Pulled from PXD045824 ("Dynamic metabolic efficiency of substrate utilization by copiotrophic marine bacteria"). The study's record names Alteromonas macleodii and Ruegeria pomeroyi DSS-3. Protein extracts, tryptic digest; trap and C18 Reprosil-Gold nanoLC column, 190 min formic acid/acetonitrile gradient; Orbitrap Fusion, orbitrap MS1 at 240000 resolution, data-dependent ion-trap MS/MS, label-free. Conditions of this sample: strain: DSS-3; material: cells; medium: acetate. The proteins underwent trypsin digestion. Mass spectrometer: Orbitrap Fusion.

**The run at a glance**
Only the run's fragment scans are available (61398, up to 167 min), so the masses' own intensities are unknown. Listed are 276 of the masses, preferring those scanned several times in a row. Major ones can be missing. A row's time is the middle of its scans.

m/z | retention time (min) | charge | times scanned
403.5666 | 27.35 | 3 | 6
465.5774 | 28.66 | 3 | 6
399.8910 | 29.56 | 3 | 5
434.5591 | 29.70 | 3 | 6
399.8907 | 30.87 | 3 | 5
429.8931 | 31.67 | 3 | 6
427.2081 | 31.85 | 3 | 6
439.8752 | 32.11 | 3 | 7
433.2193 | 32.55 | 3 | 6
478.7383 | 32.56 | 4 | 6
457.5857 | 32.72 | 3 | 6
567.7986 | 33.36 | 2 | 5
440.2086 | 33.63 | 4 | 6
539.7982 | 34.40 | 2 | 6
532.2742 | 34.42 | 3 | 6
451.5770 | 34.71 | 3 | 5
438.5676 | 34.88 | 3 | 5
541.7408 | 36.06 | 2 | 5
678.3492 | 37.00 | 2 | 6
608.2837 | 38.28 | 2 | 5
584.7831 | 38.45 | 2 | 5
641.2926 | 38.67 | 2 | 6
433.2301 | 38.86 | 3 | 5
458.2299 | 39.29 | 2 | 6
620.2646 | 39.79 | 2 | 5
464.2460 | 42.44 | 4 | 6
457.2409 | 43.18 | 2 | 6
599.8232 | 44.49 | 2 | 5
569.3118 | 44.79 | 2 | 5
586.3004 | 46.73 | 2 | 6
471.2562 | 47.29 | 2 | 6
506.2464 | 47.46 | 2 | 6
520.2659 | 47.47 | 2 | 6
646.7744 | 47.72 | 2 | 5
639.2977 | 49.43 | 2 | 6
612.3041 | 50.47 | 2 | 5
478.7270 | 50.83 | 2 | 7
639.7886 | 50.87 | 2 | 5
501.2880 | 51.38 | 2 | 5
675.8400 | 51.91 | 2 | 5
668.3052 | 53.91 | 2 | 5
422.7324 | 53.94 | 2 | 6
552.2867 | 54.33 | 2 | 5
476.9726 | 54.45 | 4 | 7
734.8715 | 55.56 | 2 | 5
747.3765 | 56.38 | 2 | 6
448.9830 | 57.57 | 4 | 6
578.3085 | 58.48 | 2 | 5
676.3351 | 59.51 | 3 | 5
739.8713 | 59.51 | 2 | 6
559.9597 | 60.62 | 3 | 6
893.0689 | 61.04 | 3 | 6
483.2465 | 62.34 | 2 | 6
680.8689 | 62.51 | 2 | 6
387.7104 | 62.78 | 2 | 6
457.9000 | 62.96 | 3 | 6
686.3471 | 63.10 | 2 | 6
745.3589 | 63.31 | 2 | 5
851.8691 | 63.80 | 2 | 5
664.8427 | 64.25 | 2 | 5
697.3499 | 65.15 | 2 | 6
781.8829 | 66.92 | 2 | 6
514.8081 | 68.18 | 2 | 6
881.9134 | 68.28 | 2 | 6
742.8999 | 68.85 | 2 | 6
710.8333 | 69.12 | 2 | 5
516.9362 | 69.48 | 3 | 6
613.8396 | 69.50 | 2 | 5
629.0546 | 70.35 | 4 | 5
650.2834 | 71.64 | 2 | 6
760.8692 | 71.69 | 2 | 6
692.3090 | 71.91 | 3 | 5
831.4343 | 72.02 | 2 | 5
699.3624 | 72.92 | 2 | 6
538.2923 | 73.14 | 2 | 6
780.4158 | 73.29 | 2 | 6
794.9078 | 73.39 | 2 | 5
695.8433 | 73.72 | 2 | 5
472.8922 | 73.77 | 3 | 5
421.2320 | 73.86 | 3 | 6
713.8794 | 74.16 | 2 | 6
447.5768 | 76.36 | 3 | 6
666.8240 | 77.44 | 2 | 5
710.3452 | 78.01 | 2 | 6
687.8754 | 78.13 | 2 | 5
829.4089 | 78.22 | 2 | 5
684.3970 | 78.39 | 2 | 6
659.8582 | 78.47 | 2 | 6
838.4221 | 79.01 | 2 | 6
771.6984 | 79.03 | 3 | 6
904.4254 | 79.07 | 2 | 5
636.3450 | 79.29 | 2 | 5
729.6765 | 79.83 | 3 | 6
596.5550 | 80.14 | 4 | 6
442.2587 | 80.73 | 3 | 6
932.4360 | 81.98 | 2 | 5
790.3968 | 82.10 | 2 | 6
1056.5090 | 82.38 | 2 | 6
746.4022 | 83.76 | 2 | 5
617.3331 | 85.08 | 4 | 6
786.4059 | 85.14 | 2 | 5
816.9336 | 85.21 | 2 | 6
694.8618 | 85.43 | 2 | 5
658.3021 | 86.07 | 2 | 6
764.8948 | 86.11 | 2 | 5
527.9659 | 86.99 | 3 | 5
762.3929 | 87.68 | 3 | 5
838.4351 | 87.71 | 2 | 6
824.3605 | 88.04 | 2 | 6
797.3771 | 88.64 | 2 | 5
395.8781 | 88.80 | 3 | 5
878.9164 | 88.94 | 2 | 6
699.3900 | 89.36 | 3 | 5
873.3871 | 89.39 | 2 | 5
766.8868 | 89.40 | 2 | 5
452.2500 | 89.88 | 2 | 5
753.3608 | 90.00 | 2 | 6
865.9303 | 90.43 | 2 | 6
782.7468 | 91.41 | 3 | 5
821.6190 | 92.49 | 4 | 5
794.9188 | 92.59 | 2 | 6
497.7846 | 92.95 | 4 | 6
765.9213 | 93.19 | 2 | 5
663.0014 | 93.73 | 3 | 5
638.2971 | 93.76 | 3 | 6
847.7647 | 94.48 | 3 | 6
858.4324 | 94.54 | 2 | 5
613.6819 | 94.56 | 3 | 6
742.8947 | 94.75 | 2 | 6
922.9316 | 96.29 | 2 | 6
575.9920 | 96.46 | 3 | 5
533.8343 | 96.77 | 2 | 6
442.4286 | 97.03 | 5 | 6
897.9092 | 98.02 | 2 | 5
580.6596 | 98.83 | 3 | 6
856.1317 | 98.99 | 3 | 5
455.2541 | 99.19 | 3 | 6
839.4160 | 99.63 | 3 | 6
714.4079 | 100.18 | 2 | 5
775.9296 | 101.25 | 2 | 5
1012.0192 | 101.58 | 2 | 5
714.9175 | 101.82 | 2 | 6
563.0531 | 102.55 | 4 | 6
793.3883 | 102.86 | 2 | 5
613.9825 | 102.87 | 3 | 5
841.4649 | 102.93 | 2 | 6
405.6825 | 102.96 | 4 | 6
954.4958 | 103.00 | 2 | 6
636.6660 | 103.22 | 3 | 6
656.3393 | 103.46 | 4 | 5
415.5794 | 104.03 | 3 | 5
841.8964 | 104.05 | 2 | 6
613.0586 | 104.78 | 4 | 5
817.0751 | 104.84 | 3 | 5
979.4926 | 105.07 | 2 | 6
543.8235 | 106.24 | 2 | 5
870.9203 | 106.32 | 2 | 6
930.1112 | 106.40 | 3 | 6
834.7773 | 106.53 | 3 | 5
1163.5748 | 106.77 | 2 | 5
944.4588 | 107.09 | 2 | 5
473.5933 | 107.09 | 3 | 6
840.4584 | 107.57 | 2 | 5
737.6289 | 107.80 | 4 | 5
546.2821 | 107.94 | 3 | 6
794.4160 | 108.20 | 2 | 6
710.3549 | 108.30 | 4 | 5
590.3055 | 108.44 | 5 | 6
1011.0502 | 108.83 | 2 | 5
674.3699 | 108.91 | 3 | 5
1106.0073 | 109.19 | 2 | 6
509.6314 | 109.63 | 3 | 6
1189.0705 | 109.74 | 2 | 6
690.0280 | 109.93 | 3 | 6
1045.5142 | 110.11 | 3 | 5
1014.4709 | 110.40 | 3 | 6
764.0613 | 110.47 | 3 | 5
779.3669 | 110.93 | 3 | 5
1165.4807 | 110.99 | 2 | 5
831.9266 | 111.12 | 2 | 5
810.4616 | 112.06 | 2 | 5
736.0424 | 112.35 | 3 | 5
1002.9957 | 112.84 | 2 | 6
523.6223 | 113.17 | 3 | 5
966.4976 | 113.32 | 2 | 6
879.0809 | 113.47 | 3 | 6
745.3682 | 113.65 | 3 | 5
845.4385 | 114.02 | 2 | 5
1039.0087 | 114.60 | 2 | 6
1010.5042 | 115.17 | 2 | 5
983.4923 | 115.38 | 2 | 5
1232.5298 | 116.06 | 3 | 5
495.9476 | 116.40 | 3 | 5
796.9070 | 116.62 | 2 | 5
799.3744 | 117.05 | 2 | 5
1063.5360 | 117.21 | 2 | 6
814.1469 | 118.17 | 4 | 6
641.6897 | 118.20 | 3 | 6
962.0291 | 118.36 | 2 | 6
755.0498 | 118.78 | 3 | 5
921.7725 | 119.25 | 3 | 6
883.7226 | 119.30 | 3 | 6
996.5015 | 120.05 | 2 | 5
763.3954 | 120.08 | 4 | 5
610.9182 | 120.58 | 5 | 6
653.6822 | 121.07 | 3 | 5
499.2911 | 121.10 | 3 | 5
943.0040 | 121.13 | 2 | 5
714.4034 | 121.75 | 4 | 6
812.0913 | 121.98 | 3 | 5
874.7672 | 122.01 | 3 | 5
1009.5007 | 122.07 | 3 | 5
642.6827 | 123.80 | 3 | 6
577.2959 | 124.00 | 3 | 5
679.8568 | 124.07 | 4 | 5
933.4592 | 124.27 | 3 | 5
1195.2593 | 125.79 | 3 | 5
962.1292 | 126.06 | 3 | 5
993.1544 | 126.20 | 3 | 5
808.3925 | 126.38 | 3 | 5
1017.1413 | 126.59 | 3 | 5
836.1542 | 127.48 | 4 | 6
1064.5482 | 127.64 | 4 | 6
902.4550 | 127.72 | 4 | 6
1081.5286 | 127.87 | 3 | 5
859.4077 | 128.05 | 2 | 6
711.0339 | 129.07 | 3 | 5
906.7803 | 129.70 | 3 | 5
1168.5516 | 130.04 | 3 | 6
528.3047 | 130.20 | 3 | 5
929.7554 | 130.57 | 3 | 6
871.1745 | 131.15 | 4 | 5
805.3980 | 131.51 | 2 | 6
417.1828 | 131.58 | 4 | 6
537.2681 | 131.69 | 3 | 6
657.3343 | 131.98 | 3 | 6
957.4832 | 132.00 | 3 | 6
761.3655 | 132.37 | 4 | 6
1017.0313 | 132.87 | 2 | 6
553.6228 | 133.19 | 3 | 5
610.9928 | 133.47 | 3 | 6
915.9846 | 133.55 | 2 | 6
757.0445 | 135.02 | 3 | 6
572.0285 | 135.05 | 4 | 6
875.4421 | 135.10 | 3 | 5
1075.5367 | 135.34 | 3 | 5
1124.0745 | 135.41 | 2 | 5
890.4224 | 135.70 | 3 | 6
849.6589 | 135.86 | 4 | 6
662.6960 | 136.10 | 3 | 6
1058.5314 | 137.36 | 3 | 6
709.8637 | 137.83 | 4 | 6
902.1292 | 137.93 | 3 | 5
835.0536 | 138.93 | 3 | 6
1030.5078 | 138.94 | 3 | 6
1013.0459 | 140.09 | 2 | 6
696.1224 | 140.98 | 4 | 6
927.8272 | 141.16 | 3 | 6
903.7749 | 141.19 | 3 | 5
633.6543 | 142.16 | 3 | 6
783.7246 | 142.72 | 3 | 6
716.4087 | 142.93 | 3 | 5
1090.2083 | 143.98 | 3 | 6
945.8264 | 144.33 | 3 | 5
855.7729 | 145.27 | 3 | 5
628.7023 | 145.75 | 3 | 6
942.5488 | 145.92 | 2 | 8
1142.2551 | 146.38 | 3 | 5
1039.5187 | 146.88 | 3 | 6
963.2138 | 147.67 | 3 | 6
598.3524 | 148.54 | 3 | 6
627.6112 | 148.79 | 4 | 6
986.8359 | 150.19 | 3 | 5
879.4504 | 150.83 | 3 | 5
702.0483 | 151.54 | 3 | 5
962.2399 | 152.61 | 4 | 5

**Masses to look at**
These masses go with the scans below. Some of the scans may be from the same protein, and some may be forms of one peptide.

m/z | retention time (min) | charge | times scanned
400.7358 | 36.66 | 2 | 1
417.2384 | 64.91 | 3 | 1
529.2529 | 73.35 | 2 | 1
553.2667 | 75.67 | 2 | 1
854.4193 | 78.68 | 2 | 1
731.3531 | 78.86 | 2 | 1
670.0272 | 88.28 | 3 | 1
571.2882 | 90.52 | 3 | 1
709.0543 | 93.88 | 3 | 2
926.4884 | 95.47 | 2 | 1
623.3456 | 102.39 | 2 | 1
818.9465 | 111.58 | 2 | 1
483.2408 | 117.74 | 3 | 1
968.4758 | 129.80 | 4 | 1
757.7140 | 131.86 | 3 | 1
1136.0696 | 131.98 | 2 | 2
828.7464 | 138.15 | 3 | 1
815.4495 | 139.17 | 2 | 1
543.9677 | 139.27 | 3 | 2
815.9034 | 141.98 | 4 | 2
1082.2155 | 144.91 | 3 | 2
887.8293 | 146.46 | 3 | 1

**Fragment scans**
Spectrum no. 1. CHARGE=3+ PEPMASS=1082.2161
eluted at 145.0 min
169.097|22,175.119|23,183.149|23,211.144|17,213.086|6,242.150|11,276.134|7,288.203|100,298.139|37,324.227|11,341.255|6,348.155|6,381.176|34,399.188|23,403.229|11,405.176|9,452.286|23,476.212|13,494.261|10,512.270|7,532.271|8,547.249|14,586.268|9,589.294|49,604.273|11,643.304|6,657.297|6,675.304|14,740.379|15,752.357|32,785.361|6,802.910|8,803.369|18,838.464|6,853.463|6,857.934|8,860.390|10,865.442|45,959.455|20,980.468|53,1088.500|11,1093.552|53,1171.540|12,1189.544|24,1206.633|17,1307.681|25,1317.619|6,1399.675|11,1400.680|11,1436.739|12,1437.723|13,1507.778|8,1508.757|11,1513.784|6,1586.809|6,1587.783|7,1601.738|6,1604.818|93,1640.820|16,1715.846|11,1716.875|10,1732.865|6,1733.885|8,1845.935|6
Fragment assignments:
- 169.097: internal PA
- 175.119: y1
- 183.149: internal PI-CO
- 211.144: internal PI
- 242.150: internal LQ
- 276.134: b3
- 288.203: y2
- 298.139: internal PAE
- 324.227: internal PIL
- 348.155: internal FEA
- 399.188: internal PAET
- 403.229: y3
- 405.176: b4
- 452.286: internal PILQ
- 476.212: b5
- 512.270: internal PAETL
- 532.271: y4
- 547.249: b6
- 586.268: b7-H2O
- 589.294: y5
- 604.273: b7
- 657.297: b8-H2O
- 675.304: b8
- 752.357: y6
- 785.361: b9-H2O
- 802.910: y14^2+
- 803.369: b9
- 857.934: y15-H2O^2+
- 860.390: b10
- 865.442: y7
- 959.455: b11
- 980.468: y8
- 1088.500: b12
- 1093.552: y9
- 1171.540: b13-H2O
- 1189.544: b13
- 1206.633: y10
- 1307.681: y11
- 1399.675: b15
- 1400.680: b15 M+1
- 1436.739: y12
- 1507.778: y13
- 1586.809: y14-H2O
- 1587.783: y14-NH3
- 1604.818: y14
- 1640.820: b17
- 1715.846: y15-NH3
- 1732.865: y15
Best match: AGFEAAGAQGVETPILQPAETLLDLYGEDIR
Estimated confidence: 99%
Protein: Histidine--tRNA ligase (SPO0668, Q5LVN2)

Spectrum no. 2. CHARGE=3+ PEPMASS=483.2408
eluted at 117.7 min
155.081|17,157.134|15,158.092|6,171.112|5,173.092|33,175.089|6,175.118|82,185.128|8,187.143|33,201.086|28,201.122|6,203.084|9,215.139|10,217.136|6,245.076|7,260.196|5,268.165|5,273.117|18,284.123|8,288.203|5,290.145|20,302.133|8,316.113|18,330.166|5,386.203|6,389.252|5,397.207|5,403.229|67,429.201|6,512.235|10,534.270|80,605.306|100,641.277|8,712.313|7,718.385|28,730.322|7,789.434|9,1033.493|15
Fragment assignments:
- 157.134: internal AL-CO
- 158.092: y1-NH3
- 173.092: a2
- 175.089: internal AM-CO
- 175.118: y1
- 185.128: internal AL
- 187.143: internal TL-CO
- 201.086: b2
- 203.084: internal AM
- 215.139: internal TL
- 245.076: internal DE
- 273.117: y2-NH3
- 284.123: b3-H2O
- 290.145: y2
- 302.133: b3
- 316.113: internal DEA
- 330.166: internal TLD
- 386.203: y3-NH3
- 397.207: b4-H2O
- 403.229: y3
- 512.235: b5-H2O
- 534.270: y4
- 605.306: y5
- 641.277: b6-H2O
- 712.313: b7-H2O
- 718.385: y6
- 730.322: b7
- 789.434: y7
- 1033.493: y9
Best match: AETLDEALAMIDR
Estimated confidence: 99%
Protein: Urocanate hydratase (hutU, Q5LRD6)

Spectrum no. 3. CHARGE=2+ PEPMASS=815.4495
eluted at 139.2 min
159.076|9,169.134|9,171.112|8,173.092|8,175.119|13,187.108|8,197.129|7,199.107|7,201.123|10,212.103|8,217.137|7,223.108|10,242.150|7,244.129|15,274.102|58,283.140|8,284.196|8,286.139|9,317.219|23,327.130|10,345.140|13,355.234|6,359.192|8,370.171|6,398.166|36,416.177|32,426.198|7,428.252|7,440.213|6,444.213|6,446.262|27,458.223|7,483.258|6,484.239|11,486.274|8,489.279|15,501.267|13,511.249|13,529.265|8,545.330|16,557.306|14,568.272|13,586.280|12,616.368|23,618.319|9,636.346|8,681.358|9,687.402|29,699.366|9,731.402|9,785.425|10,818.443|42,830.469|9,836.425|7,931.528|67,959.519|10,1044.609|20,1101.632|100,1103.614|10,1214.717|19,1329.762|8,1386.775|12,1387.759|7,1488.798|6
Fragment assignments:
- 159.076: internal TG
- 171.112: internal IG
- 173.092: internal AT
- 242.150: internal AAV
- 244.129: b3
- 274.102: internal TGD
- 283.140: b4-H2O
- 284.196: internal IGI
- 286.139: internal GDI
- 317.219: y3
- 345.140: internal ATGD
- 398.166: b5-H2O
- 416.177: b5
- 428.252: y4-H2O
- 446.262: y4
- 501.267: a6
- 511.249: b6-H2O
- 529.265: b6
- 545.330: y5
- 568.272: b7-H2O
- 586.280: b7
- 616.368: y6
- 681.358: b8-H2O
- 687.402: y7
- 699.366: b8
- 818.443: y8
- 931.528: y9
- 1044.609: y10
- 1101.632: y11
- 1214.717: y12
- 1386.775: y14
Best match: AATGDIGILMAAVEGLK
Estimated confidence: 99%
Protein: Histidine--tRNA ligase (SPO0668, Q5LVN2)

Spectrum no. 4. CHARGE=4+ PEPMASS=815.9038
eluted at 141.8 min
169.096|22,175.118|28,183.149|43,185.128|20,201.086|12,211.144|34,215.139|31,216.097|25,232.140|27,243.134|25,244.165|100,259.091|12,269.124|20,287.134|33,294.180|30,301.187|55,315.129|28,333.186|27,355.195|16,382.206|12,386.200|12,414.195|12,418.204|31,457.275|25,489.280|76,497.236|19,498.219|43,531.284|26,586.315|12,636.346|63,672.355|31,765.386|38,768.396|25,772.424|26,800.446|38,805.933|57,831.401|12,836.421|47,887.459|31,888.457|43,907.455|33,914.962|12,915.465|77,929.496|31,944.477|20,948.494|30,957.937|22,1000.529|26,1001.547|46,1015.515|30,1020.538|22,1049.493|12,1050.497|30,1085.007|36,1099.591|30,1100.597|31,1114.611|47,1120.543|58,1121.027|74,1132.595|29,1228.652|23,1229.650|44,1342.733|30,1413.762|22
Fragment assignments: no assignments
Best match: none found
Seems to contain ions of: AGADVVLNSFTDRDEDHALAAALAAEFGVSAR/4 at m/z 815.65, with y1 175.118, b4 315.129, y3 333.186, b5 414.195, y5 489.280, y6 636.346, y7 765.386, y8 836.421

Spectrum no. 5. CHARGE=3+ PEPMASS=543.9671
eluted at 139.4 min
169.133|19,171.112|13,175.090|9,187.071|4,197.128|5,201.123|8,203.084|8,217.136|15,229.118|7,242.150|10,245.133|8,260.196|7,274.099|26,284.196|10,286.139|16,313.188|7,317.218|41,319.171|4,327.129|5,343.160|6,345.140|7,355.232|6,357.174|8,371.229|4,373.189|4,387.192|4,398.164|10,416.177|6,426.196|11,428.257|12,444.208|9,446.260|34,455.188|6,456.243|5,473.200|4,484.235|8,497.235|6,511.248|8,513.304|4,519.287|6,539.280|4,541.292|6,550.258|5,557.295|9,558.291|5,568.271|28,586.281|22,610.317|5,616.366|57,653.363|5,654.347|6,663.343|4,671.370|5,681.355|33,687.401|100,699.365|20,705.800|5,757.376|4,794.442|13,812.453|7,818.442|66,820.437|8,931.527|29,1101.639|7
The same neutral mass as scan 3, at another charge and at about the same time. The peaks in common include that scan's b8, y3, y4, y6, y7, y8, y9 and y11.
Fragment assignments:
- 171.112: internal IG
- 175.090: internal MA-CO
- 187.071: internal EG
- 201.123: internal DI-CO
- 203.084: internal MA
- 217.136: internal LM-CO
- 229.118: internal DI
- 242.150: internal AAV
- 245.133: internal LM
- 260.196: y2
- 284.196: internal IGI
- 286.139: internal GDI
- 317.218: y3
- 343.160: internal GDIG
- 345.140: internal ATGD
- 357.174: internal AVEG
- 373.189: internal MAAV
- 398.164: b5-H2O
- 416.177: b5
- 446.260: y4
- 511.248: b6-H2O
- 558.291: a7
- 568.271: b7-H2O
- 586.281: b7
- 616.366: y6
- 671.370: a8
- 681.355: b8-H2O
- 687.401: y7
- 699.365: b8
- 794.442: b9-H2O
- 812.453: b9
- 818.442: y8
- 931.527: y9
- 1101.639: y11
Best match: AATGDIGILMAAVEGLK
Estimated confidence: 99%
Protein: Histidine--tRNA ligase (SPO0668, Q5LVN2)

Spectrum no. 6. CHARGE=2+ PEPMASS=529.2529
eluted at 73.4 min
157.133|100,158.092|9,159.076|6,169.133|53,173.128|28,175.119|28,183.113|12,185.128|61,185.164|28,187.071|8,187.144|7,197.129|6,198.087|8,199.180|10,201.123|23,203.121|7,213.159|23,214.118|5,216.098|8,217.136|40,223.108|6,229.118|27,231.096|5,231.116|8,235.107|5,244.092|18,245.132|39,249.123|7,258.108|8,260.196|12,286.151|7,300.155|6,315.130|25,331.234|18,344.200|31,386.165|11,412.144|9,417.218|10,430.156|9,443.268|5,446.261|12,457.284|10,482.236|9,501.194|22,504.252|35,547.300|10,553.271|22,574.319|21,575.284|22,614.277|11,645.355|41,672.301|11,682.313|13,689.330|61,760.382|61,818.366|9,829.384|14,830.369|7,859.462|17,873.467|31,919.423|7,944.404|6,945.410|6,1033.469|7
Fragment assignments:
- 158.092: y1-NH3
- 175.119: y1
- 201.123: a2
- 229.118: b2
- 482.236: y4
- 553.271: y5
- 682.313: y6
- 829.384: y7
- 944.404: y8
- 945.410: y8 M+1
Best match: LDFEASYGR
Estimated confidence: 90%
Protein: Histidine--tRNA ligase (SPO0668, Q5LVN2)
Looks chimeric with: ALIDAGADAIK/2 at m/z 529.30, with b2 185.128, y2 260.196, y3 331.234, y4 446.261, y6 574.319, y7 645.355, y8 760.382, y9 873.467

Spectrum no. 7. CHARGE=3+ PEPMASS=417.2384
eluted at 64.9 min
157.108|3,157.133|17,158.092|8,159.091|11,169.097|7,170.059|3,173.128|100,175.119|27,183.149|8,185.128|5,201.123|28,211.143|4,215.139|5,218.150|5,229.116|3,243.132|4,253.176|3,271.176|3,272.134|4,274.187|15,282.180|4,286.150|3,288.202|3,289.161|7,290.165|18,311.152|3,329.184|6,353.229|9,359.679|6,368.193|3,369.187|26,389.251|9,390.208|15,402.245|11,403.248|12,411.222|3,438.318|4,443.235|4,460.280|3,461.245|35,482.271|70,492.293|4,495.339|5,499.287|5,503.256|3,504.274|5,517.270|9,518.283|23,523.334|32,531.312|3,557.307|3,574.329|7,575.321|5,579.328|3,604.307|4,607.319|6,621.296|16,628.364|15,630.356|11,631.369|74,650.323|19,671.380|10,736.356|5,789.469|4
Fragment assignments:
- 157.108: y1-H2O
- 158.092: y1-NH3
- 175.119: y1
- 272.134: y3-NH3
- 282.180: internal PIA
- 289.161: y3
- 290.165: b5^2+
- 369.187: b3
- 390.208: y4
- 443.235: y5-H2O
- 461.245: y5
- 482.271: b4
- 557.307: y6-NH3
- 574.329: y6
- 579.328: b5
- 671.380: y7
Best match: RPDLPPIATGGR
Estimated confidence: 99%
Protein: Histidine--tRNA ligase (SPO0668, Q5LVN2)

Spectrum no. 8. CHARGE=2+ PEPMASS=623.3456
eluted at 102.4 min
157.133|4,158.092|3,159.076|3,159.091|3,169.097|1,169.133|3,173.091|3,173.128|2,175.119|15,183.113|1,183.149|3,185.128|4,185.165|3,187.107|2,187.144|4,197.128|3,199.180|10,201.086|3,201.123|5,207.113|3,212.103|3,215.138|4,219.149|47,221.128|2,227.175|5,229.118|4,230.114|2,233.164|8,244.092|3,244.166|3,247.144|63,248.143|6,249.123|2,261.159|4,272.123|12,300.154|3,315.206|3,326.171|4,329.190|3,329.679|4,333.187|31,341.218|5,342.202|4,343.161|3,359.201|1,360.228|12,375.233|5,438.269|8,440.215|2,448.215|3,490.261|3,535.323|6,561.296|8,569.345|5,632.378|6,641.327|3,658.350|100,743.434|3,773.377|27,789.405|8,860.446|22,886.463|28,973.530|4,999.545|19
Fragment assignments:
- 158.092: y1-NH3
- 159.076: internal GT
- 175.119: y1
- 199.180: internal II-CO
- 201.123: internal ID-CO
- 219.149: a2
- 227.175: internal II
- 229.118: internal ID
- 233.164: internal FI-CO
- 247.144: b2
- 261.159: internal FI
- 326.171: internal IDP
- 329.679: y6^2+
- 333.187: y3
- 342.202: internal IID
- 360.228: b3
- 448.215: y4
- 561.296: y5
- 641.327: y6-NH3
- 658.350: y6
- 773.377: y7
- 886.463: y8
- 999.545: y9
Best match: VFIIDPIDGTR
Estimated confidence: 99%
Protein: Inositol monophosphatase family protein (SPO3443, Q5LMW9)
Looks chimeric with: GDVIAEVADLSR/2 at m/z 622.83, with b3 272.123, y3 375.233, y4 490.261, y7 789.405, y8 860.446, y9 973.530

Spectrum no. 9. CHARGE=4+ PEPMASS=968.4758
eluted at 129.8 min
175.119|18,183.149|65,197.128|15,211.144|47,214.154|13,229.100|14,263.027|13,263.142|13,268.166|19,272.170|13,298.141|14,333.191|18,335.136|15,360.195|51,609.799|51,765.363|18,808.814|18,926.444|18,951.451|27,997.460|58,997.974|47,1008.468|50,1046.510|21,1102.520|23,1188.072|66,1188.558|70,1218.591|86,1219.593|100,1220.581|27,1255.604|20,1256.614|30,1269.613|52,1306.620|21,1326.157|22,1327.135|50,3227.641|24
Fragment assignments:
- 183.149: internal PI-CO
- 211.144: internal PI
- 268.166: internal PLG
- 333.191: y2
- 335.136: internal NGY
- 609.799: y10^2+
- 765.363: y6
- 926.444: b9
- 951.451: y7
- 997.460: b19^2+
- 1008.468: y8
- 1102.520: b21^2+
- 1188.072: b23^2+
- 1218.591: y10
- 1219.593: y10 M+1
- 1269.613: b24^2+
- 1306.620: y23-H2O^2+
- 1326.157: b25^2+
Best match: MQAGGLRPDIVTDQTSAHDPINGYLPLGWTMAEWK picked at isotope +2
Estimated confidence: 90%
Protein: Urocanate hydratase (hutU, Q5LRD6)

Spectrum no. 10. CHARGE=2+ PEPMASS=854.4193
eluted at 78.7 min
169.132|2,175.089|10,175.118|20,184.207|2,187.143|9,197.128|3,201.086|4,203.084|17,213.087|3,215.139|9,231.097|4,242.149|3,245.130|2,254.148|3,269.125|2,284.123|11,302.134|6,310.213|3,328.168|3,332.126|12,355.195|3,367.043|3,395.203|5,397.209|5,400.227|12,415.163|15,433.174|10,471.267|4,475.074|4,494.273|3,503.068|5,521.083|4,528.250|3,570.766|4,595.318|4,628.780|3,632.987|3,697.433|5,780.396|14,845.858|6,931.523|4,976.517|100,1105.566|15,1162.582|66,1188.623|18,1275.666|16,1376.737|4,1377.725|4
Fragment assignments:
- 169.132: internal PV-CO
- 175.089: a2
- 175.118: y1
- 187.143: internal TL-CO
- 197.128: internal PV
- 201.086: internal AE
- 203.084: b2
- 213.087: internal ET-H2O
- 215.139: internal TL
- 231.097: internal ET
- 254.148: internal PVG
- 284.123: internal GEP
- 302.134: internal AET
- 332.126: b3
- 395.203: y3
- 397.209: internal LGEP
- 415.163: b4-H2O
- 433.174: b4
- 494.273: y4
- 528.250: b5-H2O
- 595.318: y5
- 780.396: y7
- 976.517: y9
- 1105.566: y10
- 1162.582: y11
- 1275.666: y12
Best match: MAETLGEPVGQTVGYR
Estimated confidence: 99%
Protein: ATP-dependent helicase HrpB (hrpB, Q5LUT1)

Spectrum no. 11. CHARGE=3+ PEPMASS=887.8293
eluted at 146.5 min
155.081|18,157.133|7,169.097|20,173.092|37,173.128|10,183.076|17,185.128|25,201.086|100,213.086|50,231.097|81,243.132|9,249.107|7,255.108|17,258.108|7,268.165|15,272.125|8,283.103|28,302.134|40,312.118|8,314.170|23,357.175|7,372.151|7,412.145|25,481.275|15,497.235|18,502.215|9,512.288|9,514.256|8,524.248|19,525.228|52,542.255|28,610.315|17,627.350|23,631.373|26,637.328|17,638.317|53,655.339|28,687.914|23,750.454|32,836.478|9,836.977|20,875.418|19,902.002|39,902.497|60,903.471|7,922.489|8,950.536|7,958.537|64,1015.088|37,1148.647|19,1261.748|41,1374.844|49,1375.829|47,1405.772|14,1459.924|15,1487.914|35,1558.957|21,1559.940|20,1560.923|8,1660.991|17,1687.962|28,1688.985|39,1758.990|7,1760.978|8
Fragment assignments:
- 231.097: y2-H2O
- 249.107: y2
- 258.108: internal GAE
- 268.165: internal PAV
- 272.125: internal AEA
- 302.134: y3-H2O
- 314.170: internal AEI
- 372.151: internal NGAE
- 481.275: internal PAVGGV
- 502.215: y5-H2O
- 512.288: internal PGLML
- 524.248: b6-H2O
- 525.228: b6-NH3
- 542.255: b6
- 637.328: b7-H2O
- 638.317: b7-NH3
- 655.339: b7
- 836.478: b18^2+
- 902.002: b19^2+
- 902.497: b19^2+ M+1
- 922.489: b10
- 958.537: b20^2+
- 1015.088: b21^2+
Best match: LGNGAEIPAVGGVLRPGLMLLLAEAET
Estimated confidence: 90%
Protein: Histidine--tRNA ligase (SPO0668, Q5LVN2)

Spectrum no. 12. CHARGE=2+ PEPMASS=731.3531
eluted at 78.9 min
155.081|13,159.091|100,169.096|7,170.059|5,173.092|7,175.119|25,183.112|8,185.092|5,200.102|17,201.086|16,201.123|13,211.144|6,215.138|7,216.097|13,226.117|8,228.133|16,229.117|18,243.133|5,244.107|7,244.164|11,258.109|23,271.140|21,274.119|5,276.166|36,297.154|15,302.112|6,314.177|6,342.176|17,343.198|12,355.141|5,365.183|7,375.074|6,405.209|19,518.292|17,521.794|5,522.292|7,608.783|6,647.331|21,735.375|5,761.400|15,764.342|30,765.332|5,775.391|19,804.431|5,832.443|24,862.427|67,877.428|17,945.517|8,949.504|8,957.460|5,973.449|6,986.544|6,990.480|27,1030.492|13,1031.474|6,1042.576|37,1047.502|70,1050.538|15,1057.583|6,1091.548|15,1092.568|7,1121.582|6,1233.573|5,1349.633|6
Fragment assignments:
- 159.091: Imm-W
- 175.119: y1
- 201.123: a2
- 215.138: internal EL-CO
- 216.097: internal QS
- 229.117: b2
- 243.133: internal EL
- 244.107: internal WG
- 258.109: internal QE
- 274.119: internal DW-CO
- 276.166: y2
- 302.112: internal DW
- 405.209: y3
- 518.292: y4
- 608.783: y10-NH3^2+
- 647.331: y5
- 775.391: y6
- 862.427: y7
- 973.449: y8-NH3
- 990.480: y8
- 1030.492: y9-NH3
- 1047.502: y9
- 1233.573: y10
Best match: LDWGQSQELETR
Estimated confidence: 99%
Protein: ATP-dependent helicase HrpB (hrpB, Q5LUT1)
Looks chimeric with: AAAGAATTLEQLM(ox)AK/2 at m/z 731.88, with b4 271.140, b5 342.176, y3 365.183, y8 949.504, y9 1050.538, y10 1121.582

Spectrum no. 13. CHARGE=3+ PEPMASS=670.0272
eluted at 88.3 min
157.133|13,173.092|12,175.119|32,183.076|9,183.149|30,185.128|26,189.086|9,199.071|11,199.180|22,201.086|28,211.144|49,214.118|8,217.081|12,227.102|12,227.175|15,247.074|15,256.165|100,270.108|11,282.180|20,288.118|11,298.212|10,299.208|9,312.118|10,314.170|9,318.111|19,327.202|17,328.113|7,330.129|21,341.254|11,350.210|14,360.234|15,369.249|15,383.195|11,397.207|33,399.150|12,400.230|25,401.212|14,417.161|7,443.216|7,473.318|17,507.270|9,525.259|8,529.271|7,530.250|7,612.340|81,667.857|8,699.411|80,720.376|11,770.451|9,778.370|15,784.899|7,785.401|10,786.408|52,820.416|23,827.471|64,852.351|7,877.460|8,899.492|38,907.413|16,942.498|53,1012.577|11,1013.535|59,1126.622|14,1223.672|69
Fragment assignments:
- 157.133: internal AL-CO
- 173.092: internal AE-CO
- 175.119: y1
- 183.076: internal AE-H2O
- 183.149: internal PL-CO
- 185.128: internal AL
- 189.086: internal ES-CO
- 199.071: internal ES-H2O
- 199.180: internal LL-CO
- 201.086: internal AE
- 211.144: internal PL
- 217.081: internal ES
- 227.102: internal EP
- 227.175: internal LL
- 256.165: b3
- 270.108: internal AES-H2O
- 282.180: internal PLA
- 288.118: internal AES
- 298.212: internal ALL
- 299.208: internal IGK
- 314.170: internal LAE
- 341.254: a4
- 350.210: y6^2+
- 360.234: y3
- 369.249: b4
- 397.207: internal PLAD
- 417.161: internal AESE
- 473.318: y4
- 507.270: y10^2+
- 612.340: y12^2+
- 667.857: y13-H2O^2+
- 699.411: y6
- 720.376: y14^2+
- 770.451: y7
- 784.899: y15^2+
- 785.401: b8
- 820.416: y16^2+
- 827.471: y8
- 942.498: y9
- 1013.535: y10
- 1126.622: y11
- 1223.672: y12
Best match: AALLAESEPLADGAPEIGKR
Estimated confidence: 99%
Protein: Histidine--tRNA ligase (SPO0668, Q5LVN2)
Looks chimeric with: MDALETFEPER/2 at m/z 669.30, with b2 247.074, b3 318.111, y3 401.212, y6 778.370, y7 907.413

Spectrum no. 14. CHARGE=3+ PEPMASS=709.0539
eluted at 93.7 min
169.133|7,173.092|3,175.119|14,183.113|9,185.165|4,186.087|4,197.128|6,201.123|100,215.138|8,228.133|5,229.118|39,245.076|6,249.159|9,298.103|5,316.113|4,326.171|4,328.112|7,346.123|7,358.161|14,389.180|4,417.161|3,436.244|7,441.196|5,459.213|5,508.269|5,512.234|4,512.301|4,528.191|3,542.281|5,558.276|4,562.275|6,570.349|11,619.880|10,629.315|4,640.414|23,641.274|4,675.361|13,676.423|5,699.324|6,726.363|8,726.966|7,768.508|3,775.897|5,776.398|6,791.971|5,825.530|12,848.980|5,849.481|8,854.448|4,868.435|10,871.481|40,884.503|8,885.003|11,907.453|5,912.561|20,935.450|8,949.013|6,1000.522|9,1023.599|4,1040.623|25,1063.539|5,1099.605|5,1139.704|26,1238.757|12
Fragment assignments:
- 169.133: internal PV-CO
- 175.119: y1
- 197.128: internal PV
- 201.123: a2
- 215.138: internal TL
- 228.133: internal VQ
- 229.118: b2
- 245.076: internal DE
- 298.103: internal EAD-H2O
- 316.113: internal EAD
- 328.112: internal DET-H2O
- 346.123: internal DET
- 358.161: b3
- 417.161: internal ADET
- 512.301: y10-NH3^2+
- 570.349: y11^2+
- 619.880: y12^2+
- 640.414: y6
- 676.423: y13^2+
- 768.508: y7
- 825.530: y8
- 848.980: y16^2+
- 849.481: y16^2+ M+1
- 868.435: b17-NH3^2+
- 884.503: y17^2+
- 885.003: y17^2+ M+1
- 912.561: y9
- 1023.599: y10-NH3
- 1040.623: y10
- 1238.757: y12
Best match: DLEADETLVVQSGKPVAVVR
Estimated confidence: 99%
Protein: Urocanate hydratase (hutU, Q5LRD6)
Looks chimeric with: RPNEAMHVKPYGAVGQVEPVLC(cam)NLR/4 at m/z 709.37, with y4 562.275, y5 675.361, b6 699.324, y7 871.481, b8 935.450, y8 1000.522, b9 1063.539

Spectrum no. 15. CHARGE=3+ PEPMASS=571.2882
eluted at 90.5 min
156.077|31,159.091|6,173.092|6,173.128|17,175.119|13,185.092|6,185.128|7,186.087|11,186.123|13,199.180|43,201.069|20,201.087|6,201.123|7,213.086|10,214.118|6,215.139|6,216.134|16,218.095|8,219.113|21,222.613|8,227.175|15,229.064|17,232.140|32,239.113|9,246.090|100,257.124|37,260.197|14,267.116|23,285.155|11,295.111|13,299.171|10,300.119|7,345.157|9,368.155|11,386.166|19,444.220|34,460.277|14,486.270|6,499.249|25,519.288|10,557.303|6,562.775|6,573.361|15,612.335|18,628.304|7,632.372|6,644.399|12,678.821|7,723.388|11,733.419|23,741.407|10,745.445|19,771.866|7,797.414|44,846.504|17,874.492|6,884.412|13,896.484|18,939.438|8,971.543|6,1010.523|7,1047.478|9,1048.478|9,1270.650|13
Fragment assignments: no assignments
Best match: unidentified
Seems to contain ions of: LLSKPDSPETALAELK/3 at m/z 571.32, with b2 227.175, y2 260.197, y4 460.277, y5 573.361, y6 644.399, y7 745.445, y8 874.492, y9 971.543, y12 1270.650

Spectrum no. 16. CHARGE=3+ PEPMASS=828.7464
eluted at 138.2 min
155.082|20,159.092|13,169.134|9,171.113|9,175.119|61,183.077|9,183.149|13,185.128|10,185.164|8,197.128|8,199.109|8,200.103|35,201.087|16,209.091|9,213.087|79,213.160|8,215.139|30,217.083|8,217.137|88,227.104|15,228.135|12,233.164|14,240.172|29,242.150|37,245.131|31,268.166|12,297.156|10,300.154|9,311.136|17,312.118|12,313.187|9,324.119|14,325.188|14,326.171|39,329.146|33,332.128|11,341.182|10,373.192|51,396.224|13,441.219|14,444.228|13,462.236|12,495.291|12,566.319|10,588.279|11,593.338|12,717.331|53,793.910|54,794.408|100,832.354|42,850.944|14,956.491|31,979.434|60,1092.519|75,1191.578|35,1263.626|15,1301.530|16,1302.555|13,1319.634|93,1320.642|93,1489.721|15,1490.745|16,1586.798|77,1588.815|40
Fragment assignments:
- 155.082: internal PG
- 171.113: internal GI
- 175.119: y1
- 183.077: internal AE-H2O
- 185.164: internal VI-CO
- 199.109: internal EP-CO
- 200.103: internal QA
- 201.087: internal AE
- 209.091: internal EP-H2O
- 213.087: internal PD
- 213.160: internal VI
- 217.137: a2
- 227.104: internal EP
- 228.135: internal GIG
- 242.150: internal LQ
- 245.131: b2
- 268.166: internal LPG
- 311.136: internal QAE-H2O
- 313.187: internal LQA
- 325.188: internal PGIG
- 326.171: internal PDL
- 329.146: internal QAE
- 373.192: b3
- 396.224: internal PGIGA
- 441.219: y3
- 444.228: b4
- 495.291: internal PGIGAV
- 588.279: y4
- 717.331: y5
- 793.910: y14^2+
- 794.408: y14^2+ M+1
- 832.354: y6
- 956.491: y17^2+
- 979.434: y7
- 1092.519: y8
- 1191.578: y9
- 1319.634: y11
- 1320.642: y11 M+1
- 1489.721: y13
- 1586.798: y14
Best match: MLQAEPDLPGIGAVIFDEFHER
Estimated confidence: 99%
Protein: ATP-dependent helicase HrpB (hrpB, Q5LUT1)

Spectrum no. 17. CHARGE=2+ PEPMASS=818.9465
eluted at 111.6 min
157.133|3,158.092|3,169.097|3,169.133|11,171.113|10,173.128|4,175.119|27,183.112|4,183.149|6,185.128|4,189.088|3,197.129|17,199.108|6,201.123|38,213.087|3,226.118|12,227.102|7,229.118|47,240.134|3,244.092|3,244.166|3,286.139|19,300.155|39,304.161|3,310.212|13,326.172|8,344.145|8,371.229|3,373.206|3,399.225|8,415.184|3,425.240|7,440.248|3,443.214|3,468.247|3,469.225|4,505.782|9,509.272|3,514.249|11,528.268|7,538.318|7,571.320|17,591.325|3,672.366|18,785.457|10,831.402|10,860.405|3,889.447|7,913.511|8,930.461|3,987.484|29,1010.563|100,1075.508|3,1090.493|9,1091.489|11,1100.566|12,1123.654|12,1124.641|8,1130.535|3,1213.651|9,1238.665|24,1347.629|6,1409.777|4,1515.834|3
Fragment assignments:
- 157.133: internal IA-CO
- 158.092: y1-NH3
- 169.097: internal PA
- 171.113: internal AV
- 175.119: y1
- 185.128: internal IA
- 199.108: internal TP
- 201.123: a2
- 226.118: internal PQ
- 229.118: b2
- 286.139: internal AVD
- 300.155: b3
- 371.229: a4
- 399.225: b4
- 440.248: internal PQIT
- 505.782: y9^2+
- 514.249: b5
- 571.320: y5
- 672.366: y6
- 785.457: y7
- 913.511: y8
- 1010.563: y9
- 1123.654: y10
- 1238.665: y11
Best match: DIAVDLPQITPALDR
Estimated confidence: 99%
Protein: Histidine--tRNA ligase (SPO0668, Q5LVN2)
Looks chimeric with: DIPVLLGVNGLNEER/2 at m/z 819.45, with y2 304.161, b3 326.172, b4 425.240, y8 930.461, y9 987.484, y10 1100.566, y11 1213.651, y13 1409.777

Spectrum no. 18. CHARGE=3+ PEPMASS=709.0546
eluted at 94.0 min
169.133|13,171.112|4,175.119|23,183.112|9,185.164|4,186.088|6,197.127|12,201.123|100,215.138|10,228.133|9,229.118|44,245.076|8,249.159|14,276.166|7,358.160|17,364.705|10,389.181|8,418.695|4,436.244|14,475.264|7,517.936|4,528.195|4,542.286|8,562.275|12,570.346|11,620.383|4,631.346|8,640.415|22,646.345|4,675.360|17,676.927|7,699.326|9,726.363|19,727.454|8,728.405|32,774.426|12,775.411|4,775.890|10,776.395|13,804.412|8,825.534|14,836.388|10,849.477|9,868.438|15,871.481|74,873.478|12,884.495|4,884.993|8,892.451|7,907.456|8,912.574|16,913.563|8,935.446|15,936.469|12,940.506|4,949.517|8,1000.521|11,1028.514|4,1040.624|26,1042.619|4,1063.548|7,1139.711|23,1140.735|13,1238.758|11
Same precursor as scan 14 and at about the same time. Shared peaks include that scan's y1, y6, y8, y9, y10, y11^2+, y12 and y17^2+.
Fragment assignments:
- 175.119: y1
- 201.123: a2
- 229.118: b2
- 358.160: b3
- 570.346: y11^2+
- 640.415: y6
- 825.534: y8
- 868.438: b17-NH3^2+
- 884.495: y17^2+
- 884.993: y17^2+ M+1
- 912.574: y9
- 940.506: y18-NH3^2+
- 1040.624: y10
- 1238.758: y12
Best match: DLEADETLVVQSGKPVAVVR
Estimated confidence: 90%
Protein: Urocanate hydratase (hutU, Q5LRD6)
Looks chimeric with: RPNEAMHVKPYGAVGQVEPVLC(cam)NLR/4 at m/z 709.37, with y4 562.275, y5 675.360, b6 699.326, y6 774.426, b7 836.388, y7 871.481, b8 935.446, y8 1000.521, b9 1063.548

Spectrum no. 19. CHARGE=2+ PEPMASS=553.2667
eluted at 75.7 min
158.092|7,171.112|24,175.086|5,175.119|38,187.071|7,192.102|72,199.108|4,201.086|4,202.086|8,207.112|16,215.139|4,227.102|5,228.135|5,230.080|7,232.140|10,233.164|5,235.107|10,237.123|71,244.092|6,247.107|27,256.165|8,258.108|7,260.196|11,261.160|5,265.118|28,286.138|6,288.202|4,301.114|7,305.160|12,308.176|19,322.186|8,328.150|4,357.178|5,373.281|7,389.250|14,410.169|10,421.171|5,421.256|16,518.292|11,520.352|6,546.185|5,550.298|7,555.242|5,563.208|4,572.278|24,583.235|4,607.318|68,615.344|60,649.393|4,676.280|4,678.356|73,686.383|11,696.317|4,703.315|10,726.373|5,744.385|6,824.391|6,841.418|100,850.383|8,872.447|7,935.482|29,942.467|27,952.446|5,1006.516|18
Fragment assignments:
- 158.092: y1-NH3
- 175.119: y1
- 187.071: internal GE
- 207.112: internal YA-CO
- 235.107: internal YA
- 237.123: a2
- 247.107: b2-H2O
- 258.108: internal AGE
- 265.118: b2
- 286.138: internal GEV
- 305.160: y2-NH3
- 322.186: y2
- 357.178: internal AGEV
- 410.169: b3-H2O
- 421.171: internal YAGE
- 421.256: y3
- 550.298: y4
- 607.318: y5
- 678.356: y6
- 824.391: y7-NH3
- 841.418: y7
- 942.467: y8
Best match: YTYAGEVFR
Estimated confidence: 99%
Protein: Histidine--tRNA ligase (SPO0668, Q5LVN2)
Looks chimeric with: VAGNDEFIIK/2 at m/z 553.30, with b2 171.112, b3 228.135, y2 260.196, y3 373.281, y4 520.352, y5 649.393, y8 935.482, y9 1006.516

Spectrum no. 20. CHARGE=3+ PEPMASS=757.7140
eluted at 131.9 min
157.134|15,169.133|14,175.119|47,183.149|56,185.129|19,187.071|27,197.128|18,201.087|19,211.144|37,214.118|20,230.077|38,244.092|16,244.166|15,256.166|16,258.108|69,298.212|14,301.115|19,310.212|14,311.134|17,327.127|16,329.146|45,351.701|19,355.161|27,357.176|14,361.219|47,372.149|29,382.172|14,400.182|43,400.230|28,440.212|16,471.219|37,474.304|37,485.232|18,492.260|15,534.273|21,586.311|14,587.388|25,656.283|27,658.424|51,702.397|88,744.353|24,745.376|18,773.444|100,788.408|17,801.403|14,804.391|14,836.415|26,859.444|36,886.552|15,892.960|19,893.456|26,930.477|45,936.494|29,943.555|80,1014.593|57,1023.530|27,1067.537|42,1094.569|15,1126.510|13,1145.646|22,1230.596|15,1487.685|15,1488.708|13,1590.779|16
Fragment assignments:
- 157.134: internal AL-CO
- 175.119: y1
- 183.149: internal PI-CO
- 185.129: internal AL
- 187.071: b2
- 211.144: internal PI
- 214.118: internal AAA
- 244.092: internal NE
- 258.108: b3
- 298.212: internal ALL
- 311.134: b4-H2O
- 329.146: b4
- 357.176: internal AGLD
- 361.219: y3
- 382.172: b5-H2O
- 400.182: b5
- 471.219: b6
- 474.304: y4
- 587.388: y5
- 658.424: y6
- 773.444: y7
- 943.555: y9
- 1014.593: y10
- 1126.510: b12
- 1590.779: y15
Best match: ADAAAAPISDNEMAGLDALLSVR
Estimated confidence: 99%
Protein: Histidine--tRNA ligase (SPO0668, Q5LVN2)
Looks chimeric with: GGDAALLALGEAYHAATTWPQR/3 at m/z 757.05, with b3 230.077, b4 301.115, b5 372.149, y3 400.230, b6 485.232, y4 586.311, y6 788.408, y7 859.444, y8 930.477, y9 1067.537, y10 1230.596

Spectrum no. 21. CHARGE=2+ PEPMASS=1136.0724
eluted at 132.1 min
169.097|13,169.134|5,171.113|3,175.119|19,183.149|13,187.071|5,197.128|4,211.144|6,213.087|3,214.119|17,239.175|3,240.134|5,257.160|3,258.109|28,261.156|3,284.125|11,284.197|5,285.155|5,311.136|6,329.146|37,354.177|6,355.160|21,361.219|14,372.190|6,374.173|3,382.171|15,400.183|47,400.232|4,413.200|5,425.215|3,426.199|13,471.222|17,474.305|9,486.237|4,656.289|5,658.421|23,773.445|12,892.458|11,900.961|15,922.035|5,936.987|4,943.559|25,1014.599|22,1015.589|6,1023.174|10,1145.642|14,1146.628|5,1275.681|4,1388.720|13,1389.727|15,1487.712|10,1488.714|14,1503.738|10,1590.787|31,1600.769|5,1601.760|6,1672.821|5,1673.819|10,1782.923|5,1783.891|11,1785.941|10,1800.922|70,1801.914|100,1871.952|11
The same neutral mass as scan 20, in a different charge state and at about the same time. Recurring here: that scan's y1, y3, y4, y6, y7, y9, y10 and y15.
Fragment assignments:
- 169.097: internal AP
- 171.113: internal GL
- 175.119: y1
- 183.149: internal PI-CO
- 187.071: b2
- 211.144: internal PI
- 214.119: internal AAA
- 240.134: internal AAP
- 257.160: y2-NH3
- 258.109: b3
- 285.155: internal AAAA
- 311.136: b4-H2O
- 329.146: b4
- 361.219: y3
- 372.190: a5
- 382.171: b5-H2O
- 400.183: b5
- 413.200: internal PISD
- 471.222: b6
- 474.305: y4
- 656.289: internal PISDNE
- 658.421: y6
- 773.445: y7
- 892.458: y17-NH3^2+
- 900.961: y17^2+
- 943.559: y9
- 1014.599: y10
- 1145.642: y11
- 1388.720: y13
- 1389.727: y13 M+1
- 1503.738: y14
- 1590.787: y15
- 1782.923: y17-H2O
- 1783.891: y17-NH3
- 1800.922: y17
- 1801.914: y17 M+1
- 1871.952: y18
Best match: ADAAAAPISDNEMAGLDALLSVR
Estimated confidence: 99%
Protein: Histidine--tRNA ligase (SPO0668, Q5LVN2)

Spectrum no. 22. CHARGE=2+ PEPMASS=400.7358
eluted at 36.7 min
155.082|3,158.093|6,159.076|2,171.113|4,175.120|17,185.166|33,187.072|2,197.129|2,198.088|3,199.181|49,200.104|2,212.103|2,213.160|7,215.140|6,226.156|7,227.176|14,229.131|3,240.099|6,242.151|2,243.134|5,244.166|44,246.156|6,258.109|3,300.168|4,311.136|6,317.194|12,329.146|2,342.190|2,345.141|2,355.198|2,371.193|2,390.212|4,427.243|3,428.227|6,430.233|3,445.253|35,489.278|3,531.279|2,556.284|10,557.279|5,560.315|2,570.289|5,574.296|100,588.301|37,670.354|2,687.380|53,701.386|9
Fragment assignments:
- 158.093: y1-NH3
- 175.120: y1
- 199.181: a2
- 200.104: internal QA
- 215.140: internal LE-CO
- 227.176: b2
- 229.131: y2-NH3
- 240.099: internal EQ-H2O
- 243.134: internal LE
- 246.156: y2
- 258.109: internal EQ
- 300.168: y3-NH3
- 311.136: internal EQA-H2O
- 317.194: y3
- 329.146: internal EQA
- 371.193: internal LEQ
- 427.243: y4-H2O
- 428.227: y4-NH3
- 445.253: y4
- 556.284: y5-H2O
- 574.296: y5
- 670.354: y6-NH3
- 687.380: y6
Best match: ILEQAAR
Estimated confidence: 99%
Protein: Histidine--tRNA ligase (SPO0668, Q5LVN2)
Looks chimeric with: VLGTGEPK/2 at m/z 400.73, with b2 213.160, y2 244.166, y4 430.233, y5 531.279, y6 588.301, y7 701.386

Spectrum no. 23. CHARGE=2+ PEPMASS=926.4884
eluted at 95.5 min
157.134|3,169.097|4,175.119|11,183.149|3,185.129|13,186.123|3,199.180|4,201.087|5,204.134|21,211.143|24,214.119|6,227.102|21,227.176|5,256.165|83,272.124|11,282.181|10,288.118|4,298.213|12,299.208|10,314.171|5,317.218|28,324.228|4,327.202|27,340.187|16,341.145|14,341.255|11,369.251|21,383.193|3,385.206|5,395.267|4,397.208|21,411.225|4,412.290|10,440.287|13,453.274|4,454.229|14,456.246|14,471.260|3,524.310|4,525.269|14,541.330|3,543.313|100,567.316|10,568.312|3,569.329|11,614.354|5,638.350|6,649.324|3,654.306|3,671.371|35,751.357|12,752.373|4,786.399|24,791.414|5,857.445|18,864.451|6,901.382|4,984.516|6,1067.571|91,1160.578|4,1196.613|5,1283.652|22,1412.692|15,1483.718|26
Against scan 13, this peptide measures about 156.10 Da lighter. Recurring here: scan 13's b3 and b4. Shifted by that mass: that scan's y3 to 204.134 (y2 here), y4 to 317.218 (y3 here), y6 to 543.313 (y5 here), y7 to 614.354 (y6 here), y8 to 671.371 (y7 here).
Fragment assignments:
- 157.134: internal AL-CO
- 169.097: internal AP
- 183.149: internal PL-CO
- 185.129: internal AL
- 186.123: y2-H2O
- 199.180: internal LL-CO
- 201.087: internal AE
- 204.134: y2
- 211.143: internal PL
- 227.102: internal EP
- 227.176: internal LL
- 256.165: b3
- 282.181: internal PLA
- 288.118: internal AES
- 298.213: internal ALL
- 299.208: y3-H2O
- 314.171: internal LAE
- 317.218: y3
- 340.187: internal EPL
- 341.145: internal DGAP
- 341.255: a4
- 369.251: b4
- 397.208: internal PLAD
- 411.225: internal EPLA
- 412.290: a5
- 440.287: b5
- 454.229: internal PLADG
- 525.269: internal PLADGA
- 543.313: y5
- 569.329: b6
- 614.354: y6
- 638.350: b7-H2O
- 671.371: y7
- 786.399: y8
- 864.451: b9-H2O
- 1067.571: y11
- 1196.613: y12
- 1283.652: y13
- 1412.692: y14
- 1483.718: y15
Best match: AALLAESEPLADGAPEIGK
Estimated confidence: 99%
Protein: Histidine--tRNA ligase (SPO0668, Q5LVN2)

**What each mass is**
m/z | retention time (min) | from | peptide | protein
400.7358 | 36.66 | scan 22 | ILEQAAR | Histidine--tRNA ligase (Q5LVN2)
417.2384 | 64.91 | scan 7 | RPDLPPIATGGR | Histidine--tRNA ligase (Q5LVN2)
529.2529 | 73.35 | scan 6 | LDFEASYGR | Histidine--tRNA ligase (Q5LVN2)
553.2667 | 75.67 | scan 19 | YTYAGEVFR | Histidine--tRNA ligase (Q5LVN2)
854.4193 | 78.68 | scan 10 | MAETLGEPVGQTVGYR | hrpB
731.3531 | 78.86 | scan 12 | LDWGQSQELETR | hrpB
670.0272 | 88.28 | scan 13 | AALLAESEPLADGAPEIGKR | Histidine--tRNA ligase (Q5LVN2)
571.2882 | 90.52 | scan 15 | unknown | -
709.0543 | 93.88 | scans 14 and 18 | DLEADETLVVQSGKPVAVVR | hutU
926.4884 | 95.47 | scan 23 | AALLAESEPLADGAPEIGK | Histidine--tRNA ligase (Q5LVN2)
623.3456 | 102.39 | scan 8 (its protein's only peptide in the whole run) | VFIIDPIDGTR | Inositol monophosphatase family protein (Q5LMW9) (rests on one peptide)
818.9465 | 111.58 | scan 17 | DIAVDLPQITPALDR | Histidine--tRNA ligase (Q5LVN2)
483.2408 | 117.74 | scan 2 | AETLDEALAMIDR | hutU
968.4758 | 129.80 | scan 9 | MQAGGLRPDIVTDQTSAHDPINGYLPLGWTMAEWK picked at isotope +2 | hutU
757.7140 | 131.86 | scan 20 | ADAAAAPISDNEMAGLDALLSVR | Histidine--tRNA ligase (Q5LVN2)
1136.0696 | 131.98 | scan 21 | ADAAAAPISDNEMAGLDALLSVR | Histidine--tRNA ligase (Q5LVN2)
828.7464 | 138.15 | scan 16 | MLQAEPDLPGIGAVIFDEFHER | hrpB
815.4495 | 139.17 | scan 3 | AATGDIGILMAAVEGLK | Histidine--tRNA ligase (Q5LVN2)
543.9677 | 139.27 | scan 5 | AATGDIGILMAAVEGLK | Histidine--tRNA ligase (Q5LVN2)
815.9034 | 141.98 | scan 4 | unknown | -
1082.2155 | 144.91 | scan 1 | AGFEAAGAQGVETPILQPAETLLDLYGEDIR | Histidine--tRNA ligase (Q5LVN2)
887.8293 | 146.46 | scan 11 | LGNGAEIPAVGGVLRPGLMLLLAEAET | Histidine--tRNA ligase (Q5LVN2)

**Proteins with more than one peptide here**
- Scans 1, 3, 5, 6, 7, 11, 13, 17, 19, 20, 21, 22 and 23: 11 peptides of Histidine--tRNA ligase (SPO0668, Q5LVN2). These scans cover residues 7-13, 16-46, 84-92, 139-155, 192-211, 225-247, 259-273, 291-299, 317-328 and 336-362 of its 362 residues.
- Scans 2, 9, 14 and 18: 3 peptides of Urocanate hydratase (hutU, Q5LRD6). These scans cover residues 72-91, 214-226 and 253-287 of its 560 residues.
- Scans 10, 12 and 16: 3 peptides of ATP-dependent helicase HrpB (hrpB, Q5LUT1). These scans cover residues 68-83, 107-128 and 700-711 of its 816 residues.